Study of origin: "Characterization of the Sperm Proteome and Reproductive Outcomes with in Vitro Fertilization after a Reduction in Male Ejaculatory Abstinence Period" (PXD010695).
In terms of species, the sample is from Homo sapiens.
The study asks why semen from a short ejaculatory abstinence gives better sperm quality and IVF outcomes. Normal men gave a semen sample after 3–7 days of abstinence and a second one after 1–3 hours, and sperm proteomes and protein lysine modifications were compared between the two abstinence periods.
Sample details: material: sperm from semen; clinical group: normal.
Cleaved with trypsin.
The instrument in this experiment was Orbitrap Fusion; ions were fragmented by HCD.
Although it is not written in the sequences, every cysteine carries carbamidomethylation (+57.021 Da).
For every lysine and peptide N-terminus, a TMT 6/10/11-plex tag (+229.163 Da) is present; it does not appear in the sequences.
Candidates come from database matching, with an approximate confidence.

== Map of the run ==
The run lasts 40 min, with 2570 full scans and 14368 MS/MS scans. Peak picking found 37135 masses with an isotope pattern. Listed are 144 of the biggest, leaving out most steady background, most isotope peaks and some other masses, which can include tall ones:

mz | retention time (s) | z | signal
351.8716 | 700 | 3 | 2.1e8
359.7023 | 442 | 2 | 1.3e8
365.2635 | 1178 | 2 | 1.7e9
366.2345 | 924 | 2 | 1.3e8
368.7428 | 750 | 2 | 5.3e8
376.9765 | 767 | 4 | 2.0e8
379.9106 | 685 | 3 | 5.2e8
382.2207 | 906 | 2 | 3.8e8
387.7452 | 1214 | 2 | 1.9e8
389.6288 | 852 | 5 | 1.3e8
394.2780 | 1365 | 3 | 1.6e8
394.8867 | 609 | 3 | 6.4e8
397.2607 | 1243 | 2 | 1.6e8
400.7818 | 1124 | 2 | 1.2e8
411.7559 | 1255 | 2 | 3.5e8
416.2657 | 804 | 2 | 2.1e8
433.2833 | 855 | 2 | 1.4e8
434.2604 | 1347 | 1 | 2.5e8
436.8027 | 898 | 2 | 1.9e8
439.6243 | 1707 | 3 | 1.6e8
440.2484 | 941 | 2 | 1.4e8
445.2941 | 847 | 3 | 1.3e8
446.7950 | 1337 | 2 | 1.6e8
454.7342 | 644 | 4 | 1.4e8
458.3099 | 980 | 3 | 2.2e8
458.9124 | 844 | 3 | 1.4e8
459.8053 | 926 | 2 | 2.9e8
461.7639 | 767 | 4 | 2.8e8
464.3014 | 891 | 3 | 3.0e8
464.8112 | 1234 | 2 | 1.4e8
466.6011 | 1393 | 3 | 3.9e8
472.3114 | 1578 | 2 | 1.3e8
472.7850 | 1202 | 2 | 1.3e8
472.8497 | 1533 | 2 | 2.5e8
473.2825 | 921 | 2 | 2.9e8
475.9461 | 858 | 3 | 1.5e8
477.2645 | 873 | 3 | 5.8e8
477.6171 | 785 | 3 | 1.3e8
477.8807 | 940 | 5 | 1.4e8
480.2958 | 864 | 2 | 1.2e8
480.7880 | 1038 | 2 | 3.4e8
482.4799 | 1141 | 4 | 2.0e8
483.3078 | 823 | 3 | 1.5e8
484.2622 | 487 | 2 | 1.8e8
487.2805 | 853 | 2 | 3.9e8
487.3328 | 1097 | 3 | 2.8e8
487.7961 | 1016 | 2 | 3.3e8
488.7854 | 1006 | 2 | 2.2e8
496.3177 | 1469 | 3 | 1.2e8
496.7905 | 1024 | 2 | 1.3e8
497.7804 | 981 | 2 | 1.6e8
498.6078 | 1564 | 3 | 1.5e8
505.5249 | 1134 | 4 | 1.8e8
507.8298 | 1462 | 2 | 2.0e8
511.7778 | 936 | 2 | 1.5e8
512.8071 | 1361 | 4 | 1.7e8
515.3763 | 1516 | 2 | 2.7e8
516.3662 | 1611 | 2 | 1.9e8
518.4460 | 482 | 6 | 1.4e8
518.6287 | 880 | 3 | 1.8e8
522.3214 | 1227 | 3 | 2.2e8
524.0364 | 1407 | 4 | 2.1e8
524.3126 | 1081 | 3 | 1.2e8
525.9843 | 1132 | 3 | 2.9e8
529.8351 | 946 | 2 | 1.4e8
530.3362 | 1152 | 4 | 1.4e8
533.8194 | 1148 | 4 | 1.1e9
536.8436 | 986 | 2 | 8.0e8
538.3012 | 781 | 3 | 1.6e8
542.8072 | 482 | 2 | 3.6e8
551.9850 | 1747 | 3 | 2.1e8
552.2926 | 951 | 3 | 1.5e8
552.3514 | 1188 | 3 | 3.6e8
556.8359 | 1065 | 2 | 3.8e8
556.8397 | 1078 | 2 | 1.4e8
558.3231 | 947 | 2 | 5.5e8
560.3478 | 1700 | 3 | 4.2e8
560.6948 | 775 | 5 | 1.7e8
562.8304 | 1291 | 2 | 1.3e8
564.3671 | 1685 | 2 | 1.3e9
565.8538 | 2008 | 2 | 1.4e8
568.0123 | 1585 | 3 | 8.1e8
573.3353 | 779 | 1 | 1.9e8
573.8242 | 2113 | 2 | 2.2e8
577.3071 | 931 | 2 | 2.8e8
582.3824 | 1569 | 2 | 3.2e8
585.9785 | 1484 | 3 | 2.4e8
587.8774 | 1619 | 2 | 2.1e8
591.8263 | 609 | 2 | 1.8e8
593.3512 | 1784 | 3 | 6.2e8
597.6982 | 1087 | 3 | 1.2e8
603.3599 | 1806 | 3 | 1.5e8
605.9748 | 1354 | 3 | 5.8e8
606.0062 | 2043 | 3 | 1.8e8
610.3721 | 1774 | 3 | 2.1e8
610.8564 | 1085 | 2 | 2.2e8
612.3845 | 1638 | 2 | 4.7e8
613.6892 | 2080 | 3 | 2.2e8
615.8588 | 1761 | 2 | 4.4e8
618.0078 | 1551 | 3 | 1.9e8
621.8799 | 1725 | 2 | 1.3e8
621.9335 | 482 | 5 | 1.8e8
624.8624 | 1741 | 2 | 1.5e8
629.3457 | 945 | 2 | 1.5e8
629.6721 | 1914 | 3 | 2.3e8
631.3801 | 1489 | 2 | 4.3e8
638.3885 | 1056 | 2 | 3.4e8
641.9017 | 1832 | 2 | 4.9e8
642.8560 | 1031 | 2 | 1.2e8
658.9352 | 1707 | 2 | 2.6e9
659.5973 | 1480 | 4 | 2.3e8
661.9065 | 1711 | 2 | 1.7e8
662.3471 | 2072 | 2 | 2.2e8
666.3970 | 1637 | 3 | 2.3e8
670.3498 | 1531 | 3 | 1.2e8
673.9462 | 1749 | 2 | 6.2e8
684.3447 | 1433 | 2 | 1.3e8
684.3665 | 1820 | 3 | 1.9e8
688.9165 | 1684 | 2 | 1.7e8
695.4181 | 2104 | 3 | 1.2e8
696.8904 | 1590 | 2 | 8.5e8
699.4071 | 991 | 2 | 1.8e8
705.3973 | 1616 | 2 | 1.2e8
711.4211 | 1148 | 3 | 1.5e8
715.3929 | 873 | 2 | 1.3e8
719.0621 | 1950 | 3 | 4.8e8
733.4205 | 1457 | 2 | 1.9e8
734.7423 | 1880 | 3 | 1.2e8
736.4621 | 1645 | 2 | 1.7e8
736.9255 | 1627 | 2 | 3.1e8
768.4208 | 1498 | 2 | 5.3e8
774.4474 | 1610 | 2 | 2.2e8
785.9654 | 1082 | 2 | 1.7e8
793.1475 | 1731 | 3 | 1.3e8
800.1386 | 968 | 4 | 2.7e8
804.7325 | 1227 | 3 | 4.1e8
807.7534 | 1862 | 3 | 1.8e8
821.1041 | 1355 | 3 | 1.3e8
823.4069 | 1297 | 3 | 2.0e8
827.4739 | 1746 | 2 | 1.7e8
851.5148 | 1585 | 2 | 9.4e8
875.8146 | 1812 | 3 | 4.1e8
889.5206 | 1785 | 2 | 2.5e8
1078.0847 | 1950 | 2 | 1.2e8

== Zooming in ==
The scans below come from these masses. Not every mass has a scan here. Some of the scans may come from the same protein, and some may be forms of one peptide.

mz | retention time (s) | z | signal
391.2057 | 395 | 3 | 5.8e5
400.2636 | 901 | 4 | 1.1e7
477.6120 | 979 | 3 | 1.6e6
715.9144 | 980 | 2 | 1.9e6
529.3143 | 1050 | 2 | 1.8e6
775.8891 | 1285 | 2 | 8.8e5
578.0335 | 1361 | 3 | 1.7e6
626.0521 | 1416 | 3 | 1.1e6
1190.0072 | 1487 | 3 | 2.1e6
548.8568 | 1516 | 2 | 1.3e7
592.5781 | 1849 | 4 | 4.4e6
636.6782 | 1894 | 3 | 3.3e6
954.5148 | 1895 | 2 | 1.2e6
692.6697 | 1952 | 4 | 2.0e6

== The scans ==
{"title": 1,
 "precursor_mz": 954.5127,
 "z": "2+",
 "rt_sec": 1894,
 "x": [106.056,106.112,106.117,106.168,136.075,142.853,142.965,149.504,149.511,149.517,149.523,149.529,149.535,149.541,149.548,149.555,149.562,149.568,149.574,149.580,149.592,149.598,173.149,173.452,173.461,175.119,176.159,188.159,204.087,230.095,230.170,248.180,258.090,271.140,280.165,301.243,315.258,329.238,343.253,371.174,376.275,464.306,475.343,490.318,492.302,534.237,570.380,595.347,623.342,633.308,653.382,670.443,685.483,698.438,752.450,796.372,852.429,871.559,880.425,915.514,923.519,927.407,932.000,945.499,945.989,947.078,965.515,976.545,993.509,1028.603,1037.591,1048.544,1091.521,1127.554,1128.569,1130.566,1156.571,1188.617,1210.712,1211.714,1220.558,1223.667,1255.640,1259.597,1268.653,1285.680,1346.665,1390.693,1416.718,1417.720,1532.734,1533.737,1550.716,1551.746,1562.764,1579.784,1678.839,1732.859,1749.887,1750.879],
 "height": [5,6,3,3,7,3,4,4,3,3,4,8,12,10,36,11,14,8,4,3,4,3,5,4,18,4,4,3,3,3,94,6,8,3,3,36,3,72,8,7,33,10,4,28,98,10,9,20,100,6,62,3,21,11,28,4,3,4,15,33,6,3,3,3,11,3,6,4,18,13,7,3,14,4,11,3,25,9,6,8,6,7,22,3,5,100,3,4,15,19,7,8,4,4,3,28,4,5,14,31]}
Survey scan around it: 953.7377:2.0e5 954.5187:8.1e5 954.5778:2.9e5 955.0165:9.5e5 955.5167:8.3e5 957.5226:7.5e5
Peak labels: y1 = 376.275 | y2 = 490.318 | y3 = 653.382 | y4 = 752.450 | y5 = 915.514 | y6 = 1028.603 | y7 = 1188.617 | y8 = 1285.680 | y9 = 1416.718 | y10 = 1579.784 | b1 = 329.238 | b2 = 492.302 | b3 = 623.342 | b5 = 880.425 | b6 = 993.509 | b7 = 1156.571 | b8 = 1255.640 | b10 = 1532.734 | y8-NH3 = 1268.653 | y10-NH3 = 1562.764 | a1 = 301.243 | a2 = 464.306 | a3 = 595.347 | a5 = 852.429 | a6 = 965.515 | precursor-H2O++ = 945.499 | precursor-NH3++ = 945.989 | int(PC-CO) = 230.095 | int(PC) = 258.090 | int(PCL) = 371.174 | int(PCLY) = 534.237 | int(PCLYV) = 633.308 | int(PCLYVY) = 796.372 | imm. Y = 136.075 | whole tag = 230.170 | y9 M+1 = 1417.720 | b10 M+1 = 1533.737
Top candidate: VYMPCLYVYNK
Confidence: 99%
Protein: Developmentally-regulated GTP-binding protein 2 (DRG2, P55039)

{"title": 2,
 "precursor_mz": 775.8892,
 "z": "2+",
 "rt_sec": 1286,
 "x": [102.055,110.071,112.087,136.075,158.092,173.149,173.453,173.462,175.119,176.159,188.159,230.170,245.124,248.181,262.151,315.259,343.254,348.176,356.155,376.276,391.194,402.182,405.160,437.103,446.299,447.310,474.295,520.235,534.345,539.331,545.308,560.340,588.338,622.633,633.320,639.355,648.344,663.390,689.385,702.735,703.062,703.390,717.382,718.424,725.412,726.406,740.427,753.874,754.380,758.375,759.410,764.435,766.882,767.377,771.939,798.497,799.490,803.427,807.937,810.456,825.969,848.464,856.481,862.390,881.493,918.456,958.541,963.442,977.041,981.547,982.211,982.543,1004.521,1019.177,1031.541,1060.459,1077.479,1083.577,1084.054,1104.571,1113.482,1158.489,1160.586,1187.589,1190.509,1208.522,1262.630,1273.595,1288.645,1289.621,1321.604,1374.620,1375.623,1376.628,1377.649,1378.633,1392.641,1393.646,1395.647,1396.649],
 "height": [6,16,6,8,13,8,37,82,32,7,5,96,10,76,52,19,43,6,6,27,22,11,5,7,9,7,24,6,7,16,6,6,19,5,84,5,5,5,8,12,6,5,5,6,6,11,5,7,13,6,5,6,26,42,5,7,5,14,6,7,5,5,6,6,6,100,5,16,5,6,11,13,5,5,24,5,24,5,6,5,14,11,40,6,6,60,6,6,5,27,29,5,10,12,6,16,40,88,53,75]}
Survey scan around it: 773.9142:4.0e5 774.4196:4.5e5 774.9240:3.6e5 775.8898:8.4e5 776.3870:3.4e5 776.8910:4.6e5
Peak labels: y1 = 175.119 | y2 = 262.151 | y3 = 391.194 | y4 = 520.235 | y5 = 633.320 | y7 = 862.390 | y8 = 963.442 | y9 = 1077.479 | y10 = 1208.522 | b1 = 343.254 | b2 = 474.295 | b3 = 588.338 | b4 = 689.385 | b5 = 803.427 | b6 = 918.456 | b7 = 1031.541 | b8 = 1160.586 | b9 = 1289.621 | y1-NH3 = 158.092 | y2-NH3 = 245.124 | y9-NH3 = 1060.459 | y10-H2O = 1190.509 | a1 = 315.259 | a2 = 446.299 | a3 = 560.340 | precursor-H2O++ = 766.882 | precursor-NH3++ = 767.377 | imm. E = 102.055 | imm. R-NH3 = 112.087 | whole tag = 230.170
Top candidate: LMNTNDLEESR
Confidence: 99%
Protein: Legumain (LGMN, Q99538)

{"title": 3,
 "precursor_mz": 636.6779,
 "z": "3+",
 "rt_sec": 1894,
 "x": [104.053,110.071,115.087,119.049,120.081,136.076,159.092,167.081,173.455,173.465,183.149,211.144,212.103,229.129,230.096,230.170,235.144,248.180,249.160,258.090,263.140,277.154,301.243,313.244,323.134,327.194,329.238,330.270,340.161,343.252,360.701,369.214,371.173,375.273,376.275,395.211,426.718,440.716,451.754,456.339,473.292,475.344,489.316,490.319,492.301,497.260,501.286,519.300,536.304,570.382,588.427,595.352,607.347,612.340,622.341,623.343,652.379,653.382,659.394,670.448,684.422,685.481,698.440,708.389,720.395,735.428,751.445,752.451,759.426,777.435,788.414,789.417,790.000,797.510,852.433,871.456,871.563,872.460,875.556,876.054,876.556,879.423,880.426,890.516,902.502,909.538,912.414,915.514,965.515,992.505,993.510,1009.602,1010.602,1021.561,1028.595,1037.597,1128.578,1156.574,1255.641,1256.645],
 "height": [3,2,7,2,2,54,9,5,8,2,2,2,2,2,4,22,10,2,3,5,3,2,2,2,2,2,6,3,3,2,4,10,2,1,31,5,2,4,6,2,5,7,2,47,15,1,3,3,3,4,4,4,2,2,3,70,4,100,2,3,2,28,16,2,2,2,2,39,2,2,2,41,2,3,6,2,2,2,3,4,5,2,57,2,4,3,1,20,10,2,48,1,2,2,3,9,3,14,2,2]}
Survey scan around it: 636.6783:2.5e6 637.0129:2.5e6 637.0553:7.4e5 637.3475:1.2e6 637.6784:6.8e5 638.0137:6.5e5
Same neutral mass as scan 1, in a different charge state and at about the same time. Recurring here: scan 1's b7, b8, y1, y2, y3, y4, y5 and y6.
Peak labels: y1 = 376.275 | y2 = 490.319 | y3 = 653.382 | y3++ = 327.194 | y4 = 752.451 | y5 = 915.514 | y6 = 1028.595 | b1 = 329.238 | b2 = 492.301 | b3 = 623.343 | b4 = 720.395 | b5 = 880.426 | b6 = 993.510 | b7 = 1156.574 | b8 = 1255.641 | y2-NH3 = 473.292 | y4-NH3 = 735.428 | a1 = 301.243 | a3 = 595.352 | a5 = 852.433 | a6 = 965.515 | a7 = 1128.578 | int(PC-CO) = 230.096 | int(YV-CO) = 235.144 | int(LY-CO) = 249.160 | int(PC) = 258.090 | int(YV) = 263.140 | int(LY) = 277.154 | int(PCL) = 371.173 | imm. M = 104.053 | imm. Y = 136.076 | whole tag = 230.170 | b8 M+1 = 1256.645
Top candidate: VYMPCLYVYNK
Confidence: 99%
Protein: Developmentally-regulated GTP-binding protein 2 (DRG2, P55039)
Another precursor seems to contribute: LLNQPNQWPLVK (3+), giving b2 = 456.339 | y2 = 475.344 | b3 = 570.382 | y3 = 588.427 | y4 = 685.481 | b4 = 698.440 | y5 = 871.563 | b6 = 909.538 | b7 = 1037.597

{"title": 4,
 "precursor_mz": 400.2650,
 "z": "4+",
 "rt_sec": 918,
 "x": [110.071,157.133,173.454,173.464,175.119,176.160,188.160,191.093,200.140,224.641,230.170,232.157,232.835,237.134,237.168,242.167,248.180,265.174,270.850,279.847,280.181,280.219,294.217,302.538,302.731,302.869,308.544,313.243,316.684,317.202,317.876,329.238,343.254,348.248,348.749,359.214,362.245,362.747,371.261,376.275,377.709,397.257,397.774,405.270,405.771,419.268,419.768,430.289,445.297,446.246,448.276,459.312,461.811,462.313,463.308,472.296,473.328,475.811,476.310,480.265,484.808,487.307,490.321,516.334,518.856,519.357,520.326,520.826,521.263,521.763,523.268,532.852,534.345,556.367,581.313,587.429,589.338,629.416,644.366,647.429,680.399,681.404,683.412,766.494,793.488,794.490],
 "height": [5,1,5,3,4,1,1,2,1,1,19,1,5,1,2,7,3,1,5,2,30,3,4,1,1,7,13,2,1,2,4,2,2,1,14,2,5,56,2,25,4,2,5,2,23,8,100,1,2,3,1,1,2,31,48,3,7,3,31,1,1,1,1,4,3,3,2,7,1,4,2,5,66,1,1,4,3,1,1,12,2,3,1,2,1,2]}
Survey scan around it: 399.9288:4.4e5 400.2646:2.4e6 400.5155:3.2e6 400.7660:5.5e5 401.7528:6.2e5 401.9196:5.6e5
Peak labels: y1 = 376.275 | y2 = 463.308 | y2++ = 232.157 | y3 = 534.345 | y4 = 647.429 | b1 = 587.429 | b1++ = 294.217 | b2++ = 362.747 | b2+++ = 242.167 | b3++ = 419.768 | b3+++ = 280.181 | b4++ = 476.310 | b4+++ = 317.876 | b5++ = 532.852 | y2-H2O = 445.297 | y3-H2O = 516.334 | y4-H2O = 629.416 | imm. H = 110.071 | whole tag = 230.170
Top candidate: KHNLLASK
Confidence: 99%
Protein: Spectrin beta chain, non-erythrocytic 1 (SPTBN1, Q01082)

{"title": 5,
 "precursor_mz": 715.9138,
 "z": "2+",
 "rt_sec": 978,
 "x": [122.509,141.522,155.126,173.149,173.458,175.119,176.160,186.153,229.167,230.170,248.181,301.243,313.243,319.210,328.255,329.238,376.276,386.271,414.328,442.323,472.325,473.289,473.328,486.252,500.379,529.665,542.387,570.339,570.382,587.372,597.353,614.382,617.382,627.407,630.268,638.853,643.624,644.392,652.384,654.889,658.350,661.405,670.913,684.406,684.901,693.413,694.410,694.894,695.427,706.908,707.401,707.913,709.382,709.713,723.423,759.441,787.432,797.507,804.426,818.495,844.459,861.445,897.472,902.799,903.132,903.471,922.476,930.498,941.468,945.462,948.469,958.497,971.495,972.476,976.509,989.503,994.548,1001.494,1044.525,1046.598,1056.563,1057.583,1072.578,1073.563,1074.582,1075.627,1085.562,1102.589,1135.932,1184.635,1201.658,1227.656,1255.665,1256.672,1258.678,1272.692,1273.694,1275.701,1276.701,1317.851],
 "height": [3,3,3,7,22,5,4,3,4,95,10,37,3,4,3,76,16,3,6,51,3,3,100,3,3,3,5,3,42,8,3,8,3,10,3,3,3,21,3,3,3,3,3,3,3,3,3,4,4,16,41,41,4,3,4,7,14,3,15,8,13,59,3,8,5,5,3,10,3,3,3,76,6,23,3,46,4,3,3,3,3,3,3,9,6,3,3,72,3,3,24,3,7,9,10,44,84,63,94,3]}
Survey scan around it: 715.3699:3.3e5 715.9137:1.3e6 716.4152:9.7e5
Peak labels: y1 = 376.276 | y2 = 473.328 | y3 = 587.372 | y4 = 644.392 | y5 = 804.426 | y6 = 861.445 | y7 = 989.503 | y8 = 1102.589 | b1 = 329.238 | b2 = 442.323 | b3 = 570.382 | b4 = 627.407 | b5 = 787.432 | b6 = 844.459 | b7 = 958.497 | y7-NH3 = 972.476 | y8-NH3 = 1085.562 | b7-NH3 = 941.468 | a1 = 301.243 | a2 = 414.328 | a3 = 542.387 | a5 = 759.441 | a7 = 930.498 | precursor-H2O++ = 706.908 | precursor-NH3++ = 707.401 | whole tag = 230.170
Top candidate: VIQGCGNPK
Confidence: 99%
Protein: Glypican-1 (GPC1, P35052)

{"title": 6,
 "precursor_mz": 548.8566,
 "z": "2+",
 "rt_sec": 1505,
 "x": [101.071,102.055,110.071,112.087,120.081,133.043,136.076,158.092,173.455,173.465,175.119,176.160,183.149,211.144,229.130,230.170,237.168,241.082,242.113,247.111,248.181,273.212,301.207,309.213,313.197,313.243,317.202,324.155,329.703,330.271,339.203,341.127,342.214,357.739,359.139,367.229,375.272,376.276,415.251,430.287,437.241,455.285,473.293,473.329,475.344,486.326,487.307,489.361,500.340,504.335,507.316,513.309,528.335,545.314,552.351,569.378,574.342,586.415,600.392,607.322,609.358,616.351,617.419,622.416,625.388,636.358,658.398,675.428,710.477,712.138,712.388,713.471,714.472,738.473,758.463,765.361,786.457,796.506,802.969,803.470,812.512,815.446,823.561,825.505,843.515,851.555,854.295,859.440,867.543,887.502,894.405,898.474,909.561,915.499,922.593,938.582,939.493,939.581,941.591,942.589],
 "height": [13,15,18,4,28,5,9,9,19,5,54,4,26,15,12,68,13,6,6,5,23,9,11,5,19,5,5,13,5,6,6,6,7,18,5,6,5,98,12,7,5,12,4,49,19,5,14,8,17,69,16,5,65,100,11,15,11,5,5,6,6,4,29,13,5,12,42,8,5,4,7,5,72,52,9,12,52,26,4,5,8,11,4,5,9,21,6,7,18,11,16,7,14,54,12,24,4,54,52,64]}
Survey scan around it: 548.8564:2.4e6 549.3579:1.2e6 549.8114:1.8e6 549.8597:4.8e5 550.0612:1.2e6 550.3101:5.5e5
Peak labels: y1 = 175.119 | y5 = 569.378 | y8 = 796.506 | b1 = 301.207 | b3 = 415.251 | b4 = 528.335 | b5 = 625.388 | b6 = 738.473 | b7 = 851.555 | b8 = 922.593 | y1-NH3 = 158.092 | y2-NH3 = 229.130 | y3-NH3 = 342.214 | y5-NH3 = 552.351 | a1 = 273.212 | a4 = 500.340 | a6 = 710.477 | a7 = 823.561 | imm. R-NH3 = 112.087 | whole tag = 230.170
Top candidate: AGGIPLLAR
Confidence: 99%
Protein: Outer dynein arm-docking complex subunit 2 (ODAD2, Q5T2S8)

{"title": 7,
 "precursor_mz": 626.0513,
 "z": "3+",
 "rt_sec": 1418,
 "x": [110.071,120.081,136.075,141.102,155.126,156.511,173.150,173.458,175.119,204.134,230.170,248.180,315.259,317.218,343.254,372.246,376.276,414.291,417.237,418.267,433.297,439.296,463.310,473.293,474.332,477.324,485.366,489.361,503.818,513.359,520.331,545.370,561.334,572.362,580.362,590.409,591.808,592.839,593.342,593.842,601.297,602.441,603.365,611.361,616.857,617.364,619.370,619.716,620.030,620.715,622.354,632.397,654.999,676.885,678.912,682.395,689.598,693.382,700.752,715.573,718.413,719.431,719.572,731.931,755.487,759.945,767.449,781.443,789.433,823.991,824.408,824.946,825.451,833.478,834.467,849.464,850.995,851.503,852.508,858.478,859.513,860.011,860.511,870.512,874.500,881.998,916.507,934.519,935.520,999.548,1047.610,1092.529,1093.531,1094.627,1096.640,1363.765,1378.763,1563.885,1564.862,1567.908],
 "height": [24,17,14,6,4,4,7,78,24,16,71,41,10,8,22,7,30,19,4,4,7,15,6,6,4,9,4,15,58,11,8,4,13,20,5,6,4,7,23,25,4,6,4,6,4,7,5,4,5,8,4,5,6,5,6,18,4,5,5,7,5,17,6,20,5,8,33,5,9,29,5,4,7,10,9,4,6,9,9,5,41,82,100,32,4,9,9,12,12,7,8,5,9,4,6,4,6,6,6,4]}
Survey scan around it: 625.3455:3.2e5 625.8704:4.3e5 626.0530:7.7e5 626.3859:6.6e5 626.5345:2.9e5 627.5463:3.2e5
Peak labels: y1 = 376.276 | y2 = 433.297 | y3 = 520.331 | y4++ = 439.296 | y5++ = 503.818 | y6++ = 561.334 | y8++ = 682.395 | y9++ = 731.931 | y10++ = 767.449 | b1 = 343.254 | b2 = 414.291 | b3 = 513.359 | b5 = 755.487 | b6 = 870.512 | b7 = 999.548 | b8++ = 678.912 | b6-H2O = 852.508 | a1 = 315.259 | a3 = 485.366 | whole tag = 230.170
Top candidate: LAVLEDEKSGK
Confidence: 99%
Protein: Regulator of G-protein signaling 22 (RGS22, Q8NE09)

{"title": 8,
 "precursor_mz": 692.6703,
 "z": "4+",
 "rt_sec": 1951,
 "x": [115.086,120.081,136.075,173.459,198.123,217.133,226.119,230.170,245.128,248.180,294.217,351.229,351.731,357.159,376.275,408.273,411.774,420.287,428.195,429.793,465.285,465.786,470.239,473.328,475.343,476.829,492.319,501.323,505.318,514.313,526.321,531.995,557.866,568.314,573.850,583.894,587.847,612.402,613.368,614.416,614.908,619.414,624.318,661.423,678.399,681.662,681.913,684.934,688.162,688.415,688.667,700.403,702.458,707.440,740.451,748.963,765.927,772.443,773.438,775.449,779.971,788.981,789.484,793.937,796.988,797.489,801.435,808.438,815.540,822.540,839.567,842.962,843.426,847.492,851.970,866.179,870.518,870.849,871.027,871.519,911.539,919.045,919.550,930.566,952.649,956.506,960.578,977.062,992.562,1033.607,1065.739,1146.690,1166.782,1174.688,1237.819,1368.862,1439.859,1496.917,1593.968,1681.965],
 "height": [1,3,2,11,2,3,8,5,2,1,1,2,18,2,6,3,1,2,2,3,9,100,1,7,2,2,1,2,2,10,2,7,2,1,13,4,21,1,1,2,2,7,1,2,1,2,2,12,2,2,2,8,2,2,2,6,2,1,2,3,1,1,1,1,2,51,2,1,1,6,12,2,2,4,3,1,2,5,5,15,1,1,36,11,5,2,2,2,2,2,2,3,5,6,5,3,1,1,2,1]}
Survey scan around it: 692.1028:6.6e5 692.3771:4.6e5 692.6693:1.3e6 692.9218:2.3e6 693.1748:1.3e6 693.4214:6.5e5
Peak labels: y1 = 376.275 | y2 = 473.328 | y5 = 839.567 | y5++ = 420.287 | y6 = 952.649 | y6++ = 476.829 | y7 = 1065.739 | y8 = 1166.782 | y8++ = 583.894 | y9 = 1237.819 | y9++ = 619.414 | y10 = 1368.862 | y10++ = 684.934 | y11 = 1496.917 | y11++ = 748.963 | y12 = 1593.968 | y12++ = 797.489 | y12+++ = 531.995 | y13++ = 871.027 | y14++ = 919.550 | y14+++ = 613.368 | y15++ = 977.062 | y16++ = 1033.607 | b1++ = 294.217 | b2 = 702.458 | b2++ = 351.731 | b3 = 815.540 | b3++ = 408.273 | b4 = 930.566 | b4++ = 465.786 | b5++ = 514.313 | b6 = 1174.688 | b6++ = 587.847 | b8++ = 700.403 | b9++ = 765.927 | b10++ = 801.435 | b11++ = 851.970 | y3-NH3 = 612.402 | y5-NH3 = 822.540 | y5-NH3++ = 411.774 | y11-NH3++ = 740.451 | y12-NH3++ = 788.981 | b11-H2O++ = 842.962 | a6 = 1146.690 | precursor-H2O++++ = 688.162 | precursor-NH3++++ = 688.415 | int(PQ-CO) = 198.123 | int(PF-CO) = 217.133 | int(PQ) = 226.119 | int(PF) = 245.128 | int(PQM) = 357.159 | int(PQMA) = 428.195 | int(PFPQ) = 470.239 | imm. F = 120.081 | whole tag = 230.170 | precursor-NH3++++ M+1 = 688.667 | y12-NH3++ M+1 = 789.484
Top candidate: KDIDPFPQMATLLPLRPK
Confidence: 99%
Protein: Regulator of G-protein signaling 22 (RGS22, Q8NE09)

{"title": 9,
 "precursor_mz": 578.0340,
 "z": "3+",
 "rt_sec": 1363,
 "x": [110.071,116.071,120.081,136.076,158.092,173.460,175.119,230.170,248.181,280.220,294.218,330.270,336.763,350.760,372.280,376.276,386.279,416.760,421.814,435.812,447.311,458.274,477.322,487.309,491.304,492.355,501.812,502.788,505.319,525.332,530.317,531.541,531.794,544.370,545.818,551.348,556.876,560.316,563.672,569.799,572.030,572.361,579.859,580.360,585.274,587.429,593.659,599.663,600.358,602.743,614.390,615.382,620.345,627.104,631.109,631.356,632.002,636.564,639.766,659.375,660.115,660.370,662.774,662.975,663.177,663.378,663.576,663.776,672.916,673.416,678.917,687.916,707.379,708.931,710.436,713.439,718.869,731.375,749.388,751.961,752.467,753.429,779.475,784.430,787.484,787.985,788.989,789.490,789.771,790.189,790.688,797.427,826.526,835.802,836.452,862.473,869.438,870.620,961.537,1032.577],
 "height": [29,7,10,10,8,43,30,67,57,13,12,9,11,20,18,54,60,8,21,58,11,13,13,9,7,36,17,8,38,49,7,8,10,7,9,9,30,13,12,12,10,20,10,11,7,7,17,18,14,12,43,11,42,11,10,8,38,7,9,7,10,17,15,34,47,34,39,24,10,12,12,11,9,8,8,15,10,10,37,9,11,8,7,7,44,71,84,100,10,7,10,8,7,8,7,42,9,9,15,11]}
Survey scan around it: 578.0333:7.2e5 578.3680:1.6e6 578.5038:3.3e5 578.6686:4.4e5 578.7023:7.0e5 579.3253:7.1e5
Peak labels: y1 = 376.276 | y2 = 505.319 | y3 = 620.345 | y4 = 749.388 | y5 = 862.473 | y6 = 961.537 | y7 = 1032.577 | b1 = 587.429 | b1++ = 294.218 | b2++ = 350.760 | b3++ = 386.279 | b4 = 870.620 | b4++ = 435.812 | b5++ = 492.355 | b6++ = 556.876 | b7++ = 614.390 | b8++ = 678.917 | y2-H2O = 487.309 | y4-H2O = 731.375 | precursor-H2O+++ = 572.030 | precursor-NH3+++ = 572.361 | whole tag = 230.170
Top candidate: KLAVLEDEK
Confidence: 99%
Protein: Regulator of G-protein signaling 22 (RGS22, Q8NE09)

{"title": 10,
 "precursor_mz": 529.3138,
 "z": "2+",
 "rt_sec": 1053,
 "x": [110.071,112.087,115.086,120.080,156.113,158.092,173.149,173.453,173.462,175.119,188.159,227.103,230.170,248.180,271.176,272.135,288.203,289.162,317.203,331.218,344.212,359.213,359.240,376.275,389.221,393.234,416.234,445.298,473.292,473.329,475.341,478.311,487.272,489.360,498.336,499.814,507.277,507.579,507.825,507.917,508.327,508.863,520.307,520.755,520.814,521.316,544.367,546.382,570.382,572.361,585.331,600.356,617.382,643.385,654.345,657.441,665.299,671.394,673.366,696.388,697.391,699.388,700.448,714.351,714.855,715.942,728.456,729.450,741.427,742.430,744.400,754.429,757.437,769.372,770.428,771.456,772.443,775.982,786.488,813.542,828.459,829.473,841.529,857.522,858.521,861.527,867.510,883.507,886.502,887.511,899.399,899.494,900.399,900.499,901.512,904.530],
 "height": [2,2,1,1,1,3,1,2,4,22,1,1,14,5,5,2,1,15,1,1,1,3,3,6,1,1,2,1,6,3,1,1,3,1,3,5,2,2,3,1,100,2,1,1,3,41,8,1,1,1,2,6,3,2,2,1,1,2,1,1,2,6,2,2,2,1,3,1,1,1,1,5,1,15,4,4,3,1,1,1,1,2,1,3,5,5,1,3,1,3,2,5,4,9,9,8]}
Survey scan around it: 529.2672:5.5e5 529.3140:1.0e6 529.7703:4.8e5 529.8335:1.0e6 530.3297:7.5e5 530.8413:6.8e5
Peak labels: y1 = 175.119 | y2 = 288.203 | y3 = 359.240 | y5 = 585.331 | y7 = 741.427 | b1 = 317.203 | b3 = 473.292 | b5 = 699.388 | b6 = 770.428 | b7 = 883.507 | y1-NH3 = 158.092 | y2-NH3 = 271.176 | a3 = 445.298 | a5 = 671.394 | a6 = 742.430 | precursor-H2O++ = 520.307 | imm. R-NH3 = 112.087 | whole tag = 230.170
Top candidate: SGVPEALR
Confidence: 90%
Protein: Rab GTPase-activating protein 1-like (RABGAP1L, Q5R372)

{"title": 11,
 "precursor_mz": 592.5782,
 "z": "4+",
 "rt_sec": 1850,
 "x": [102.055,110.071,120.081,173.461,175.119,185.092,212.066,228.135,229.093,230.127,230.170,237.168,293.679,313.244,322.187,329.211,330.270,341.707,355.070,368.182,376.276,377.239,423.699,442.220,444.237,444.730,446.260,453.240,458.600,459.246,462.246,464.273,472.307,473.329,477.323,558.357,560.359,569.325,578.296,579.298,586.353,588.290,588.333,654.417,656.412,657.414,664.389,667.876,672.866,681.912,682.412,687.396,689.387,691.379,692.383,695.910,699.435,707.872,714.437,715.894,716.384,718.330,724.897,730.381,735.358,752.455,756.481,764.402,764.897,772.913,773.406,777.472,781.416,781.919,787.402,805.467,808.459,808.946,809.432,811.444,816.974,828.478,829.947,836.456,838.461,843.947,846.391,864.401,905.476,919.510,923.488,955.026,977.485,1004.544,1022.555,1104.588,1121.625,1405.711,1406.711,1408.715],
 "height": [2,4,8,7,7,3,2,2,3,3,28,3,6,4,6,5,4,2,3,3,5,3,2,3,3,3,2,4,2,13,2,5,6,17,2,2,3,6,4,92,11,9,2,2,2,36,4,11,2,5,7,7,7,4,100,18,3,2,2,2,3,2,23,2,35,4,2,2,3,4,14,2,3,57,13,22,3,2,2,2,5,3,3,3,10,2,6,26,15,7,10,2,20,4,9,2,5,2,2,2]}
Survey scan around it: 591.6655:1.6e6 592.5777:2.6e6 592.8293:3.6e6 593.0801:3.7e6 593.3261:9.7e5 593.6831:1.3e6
Peak labels: y1 = 175.119 | y2 = 322.187 | y3 = 459.246 | y3++ = 230.127 | y4 = 588.290 | y5 = 735.358 | y5++ = 368.182 | y6 = 864.401 | y7 = 977.485 | y8++ = 667.876 | y9++ = 724.897 | y10++ = 781.919 | y11++ = 838.461 | b1 = 377.239 | b2 = 464.273 | b3 = 579.298 | b4 = 692.383 | b5 = 805.467 | b6 = 919.510 | b8++ = 695.910 | b9++ = 752.455 | b10++ = 816.974 | b12++ = 955.026 | y3-NH3 = 442.220 | y5-NH3 = 718.330 | y6-H2O = 846.391 | y6-H2O++ = 423.699 | y9-H2O++ = 715.894 | y9-NH3++ = 716.384 | y10-H2O++ = 772.913 | y10-NH3++ = 773.406 | y11-NH3++ = 829.947 | b2-H2O = 446.260 | b8-NH3++ = 687.396 | b10-NH3++ = 808.459 | a4 = 664.389 | a5 = 777.472 | int(LN) = 228.135 | int(NN) = 229.093 | int(NK) = 472.307 | int(NNK) = 586.353 | int(LNNK) = 699.435 | int(NKLE) = 714.437 | imm. E = 102.055 | imm. H = 110.071 | imm. F = 120.081 | whole tag = 230.170
Top candidate: FSDLLNNKLEFEHFR
Confidence: 99%
Protein: Regulator of G-protein signaling 22 (RGS22, Q8NE09)
Another precursor seems to contribute: IMNTFSVVPSPK (3+), giving y1 = 376.276 | y2 = 473.329 | y3 = 560.359 | y4 = 657.414 | b4 = 689.387 | y5 = 756.481 | b5 = 836.456 | b6 = 923.488 | b7 = 1022.555 | b8 = 1121.625

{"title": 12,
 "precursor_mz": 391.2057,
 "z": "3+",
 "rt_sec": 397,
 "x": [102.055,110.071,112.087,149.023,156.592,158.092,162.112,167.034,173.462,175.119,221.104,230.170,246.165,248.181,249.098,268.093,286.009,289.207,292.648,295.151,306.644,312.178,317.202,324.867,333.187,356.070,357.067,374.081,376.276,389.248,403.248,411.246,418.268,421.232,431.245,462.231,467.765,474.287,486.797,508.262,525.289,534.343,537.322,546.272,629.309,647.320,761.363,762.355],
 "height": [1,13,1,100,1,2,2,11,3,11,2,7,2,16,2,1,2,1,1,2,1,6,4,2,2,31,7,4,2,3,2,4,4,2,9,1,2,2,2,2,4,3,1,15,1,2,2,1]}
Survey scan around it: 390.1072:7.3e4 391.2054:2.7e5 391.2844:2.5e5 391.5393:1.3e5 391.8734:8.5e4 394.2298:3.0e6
Peak labels: y1 = 175.119 | y2 = 312.178 | y2++ = 156.592 | y3 = 411.246 | y4 = 525.289 | b1 = 317.202 | b2 = 431.245 | b3 = 546.272 | b4 = 647.320 | b5 = 761.363 | y1-NH3 = 158.092 | y2-NH3 = 295.151 | y4-NH3 = 508.262 | b4-H2O = 629.309 | a1 = 289.207 | a2 = 403.248 | imm. H = 110.071 | imm. R-NH3 = 112.087 | whole tag = 230.170
Top candidate: SNDTNVHR
Confidence: 99%
Protein: Outer dynein arm-docking complex subunit 2 (ODAD2, Q5T2S8)

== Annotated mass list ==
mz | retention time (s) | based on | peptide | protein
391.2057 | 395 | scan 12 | SNDTNVHR | ODAD2
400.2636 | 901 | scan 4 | KHNLLASK | SPTBN1
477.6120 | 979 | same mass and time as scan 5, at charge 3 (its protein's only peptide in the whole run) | VIQGCGNPK | GPC1 (rests on one peptide)
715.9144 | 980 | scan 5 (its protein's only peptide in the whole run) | VIQGCGNPK | GPC1 (rests on one peptide)
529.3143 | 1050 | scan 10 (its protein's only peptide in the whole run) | SGVPEALR | RABGAP1L (rests on one peptide)
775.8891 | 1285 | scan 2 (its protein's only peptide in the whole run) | LMNTNDLEESR | LGMN (rests on one peptide)
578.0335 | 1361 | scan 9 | KLAVLEDEK | RGS22
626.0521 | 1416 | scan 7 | LAVLEDEKSGK | RGS22
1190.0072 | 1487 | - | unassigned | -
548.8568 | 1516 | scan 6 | AGGIPLLAR | ODAD2
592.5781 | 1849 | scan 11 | FSDLLNNKLEFEHFR | RGS22
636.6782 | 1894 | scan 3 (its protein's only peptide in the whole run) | VYMPCLYVYNK | DRG2 (rests on one peptide)
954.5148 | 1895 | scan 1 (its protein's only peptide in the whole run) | VYMPCLYVYNK | DRG2 (rests on one peptide)
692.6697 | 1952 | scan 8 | KDIDPFPQMATLLPLRPK | RGS22

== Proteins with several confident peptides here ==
- Scans 6 and 12: 2 peptides of Outer dynein arm-docking complex subunit 2 (ODAD2, Q5T2S8). These scans cover residues 631-639 and 974-981 of its 1044 residues.
- Scans 7, 8, 9 and 11: 4 peptides of Regulator of G-protein signaling 22 (RGS22, Q8NE09). These scans cover residues 536-553, 853-867 and 1162-1173 of its 1264 residues.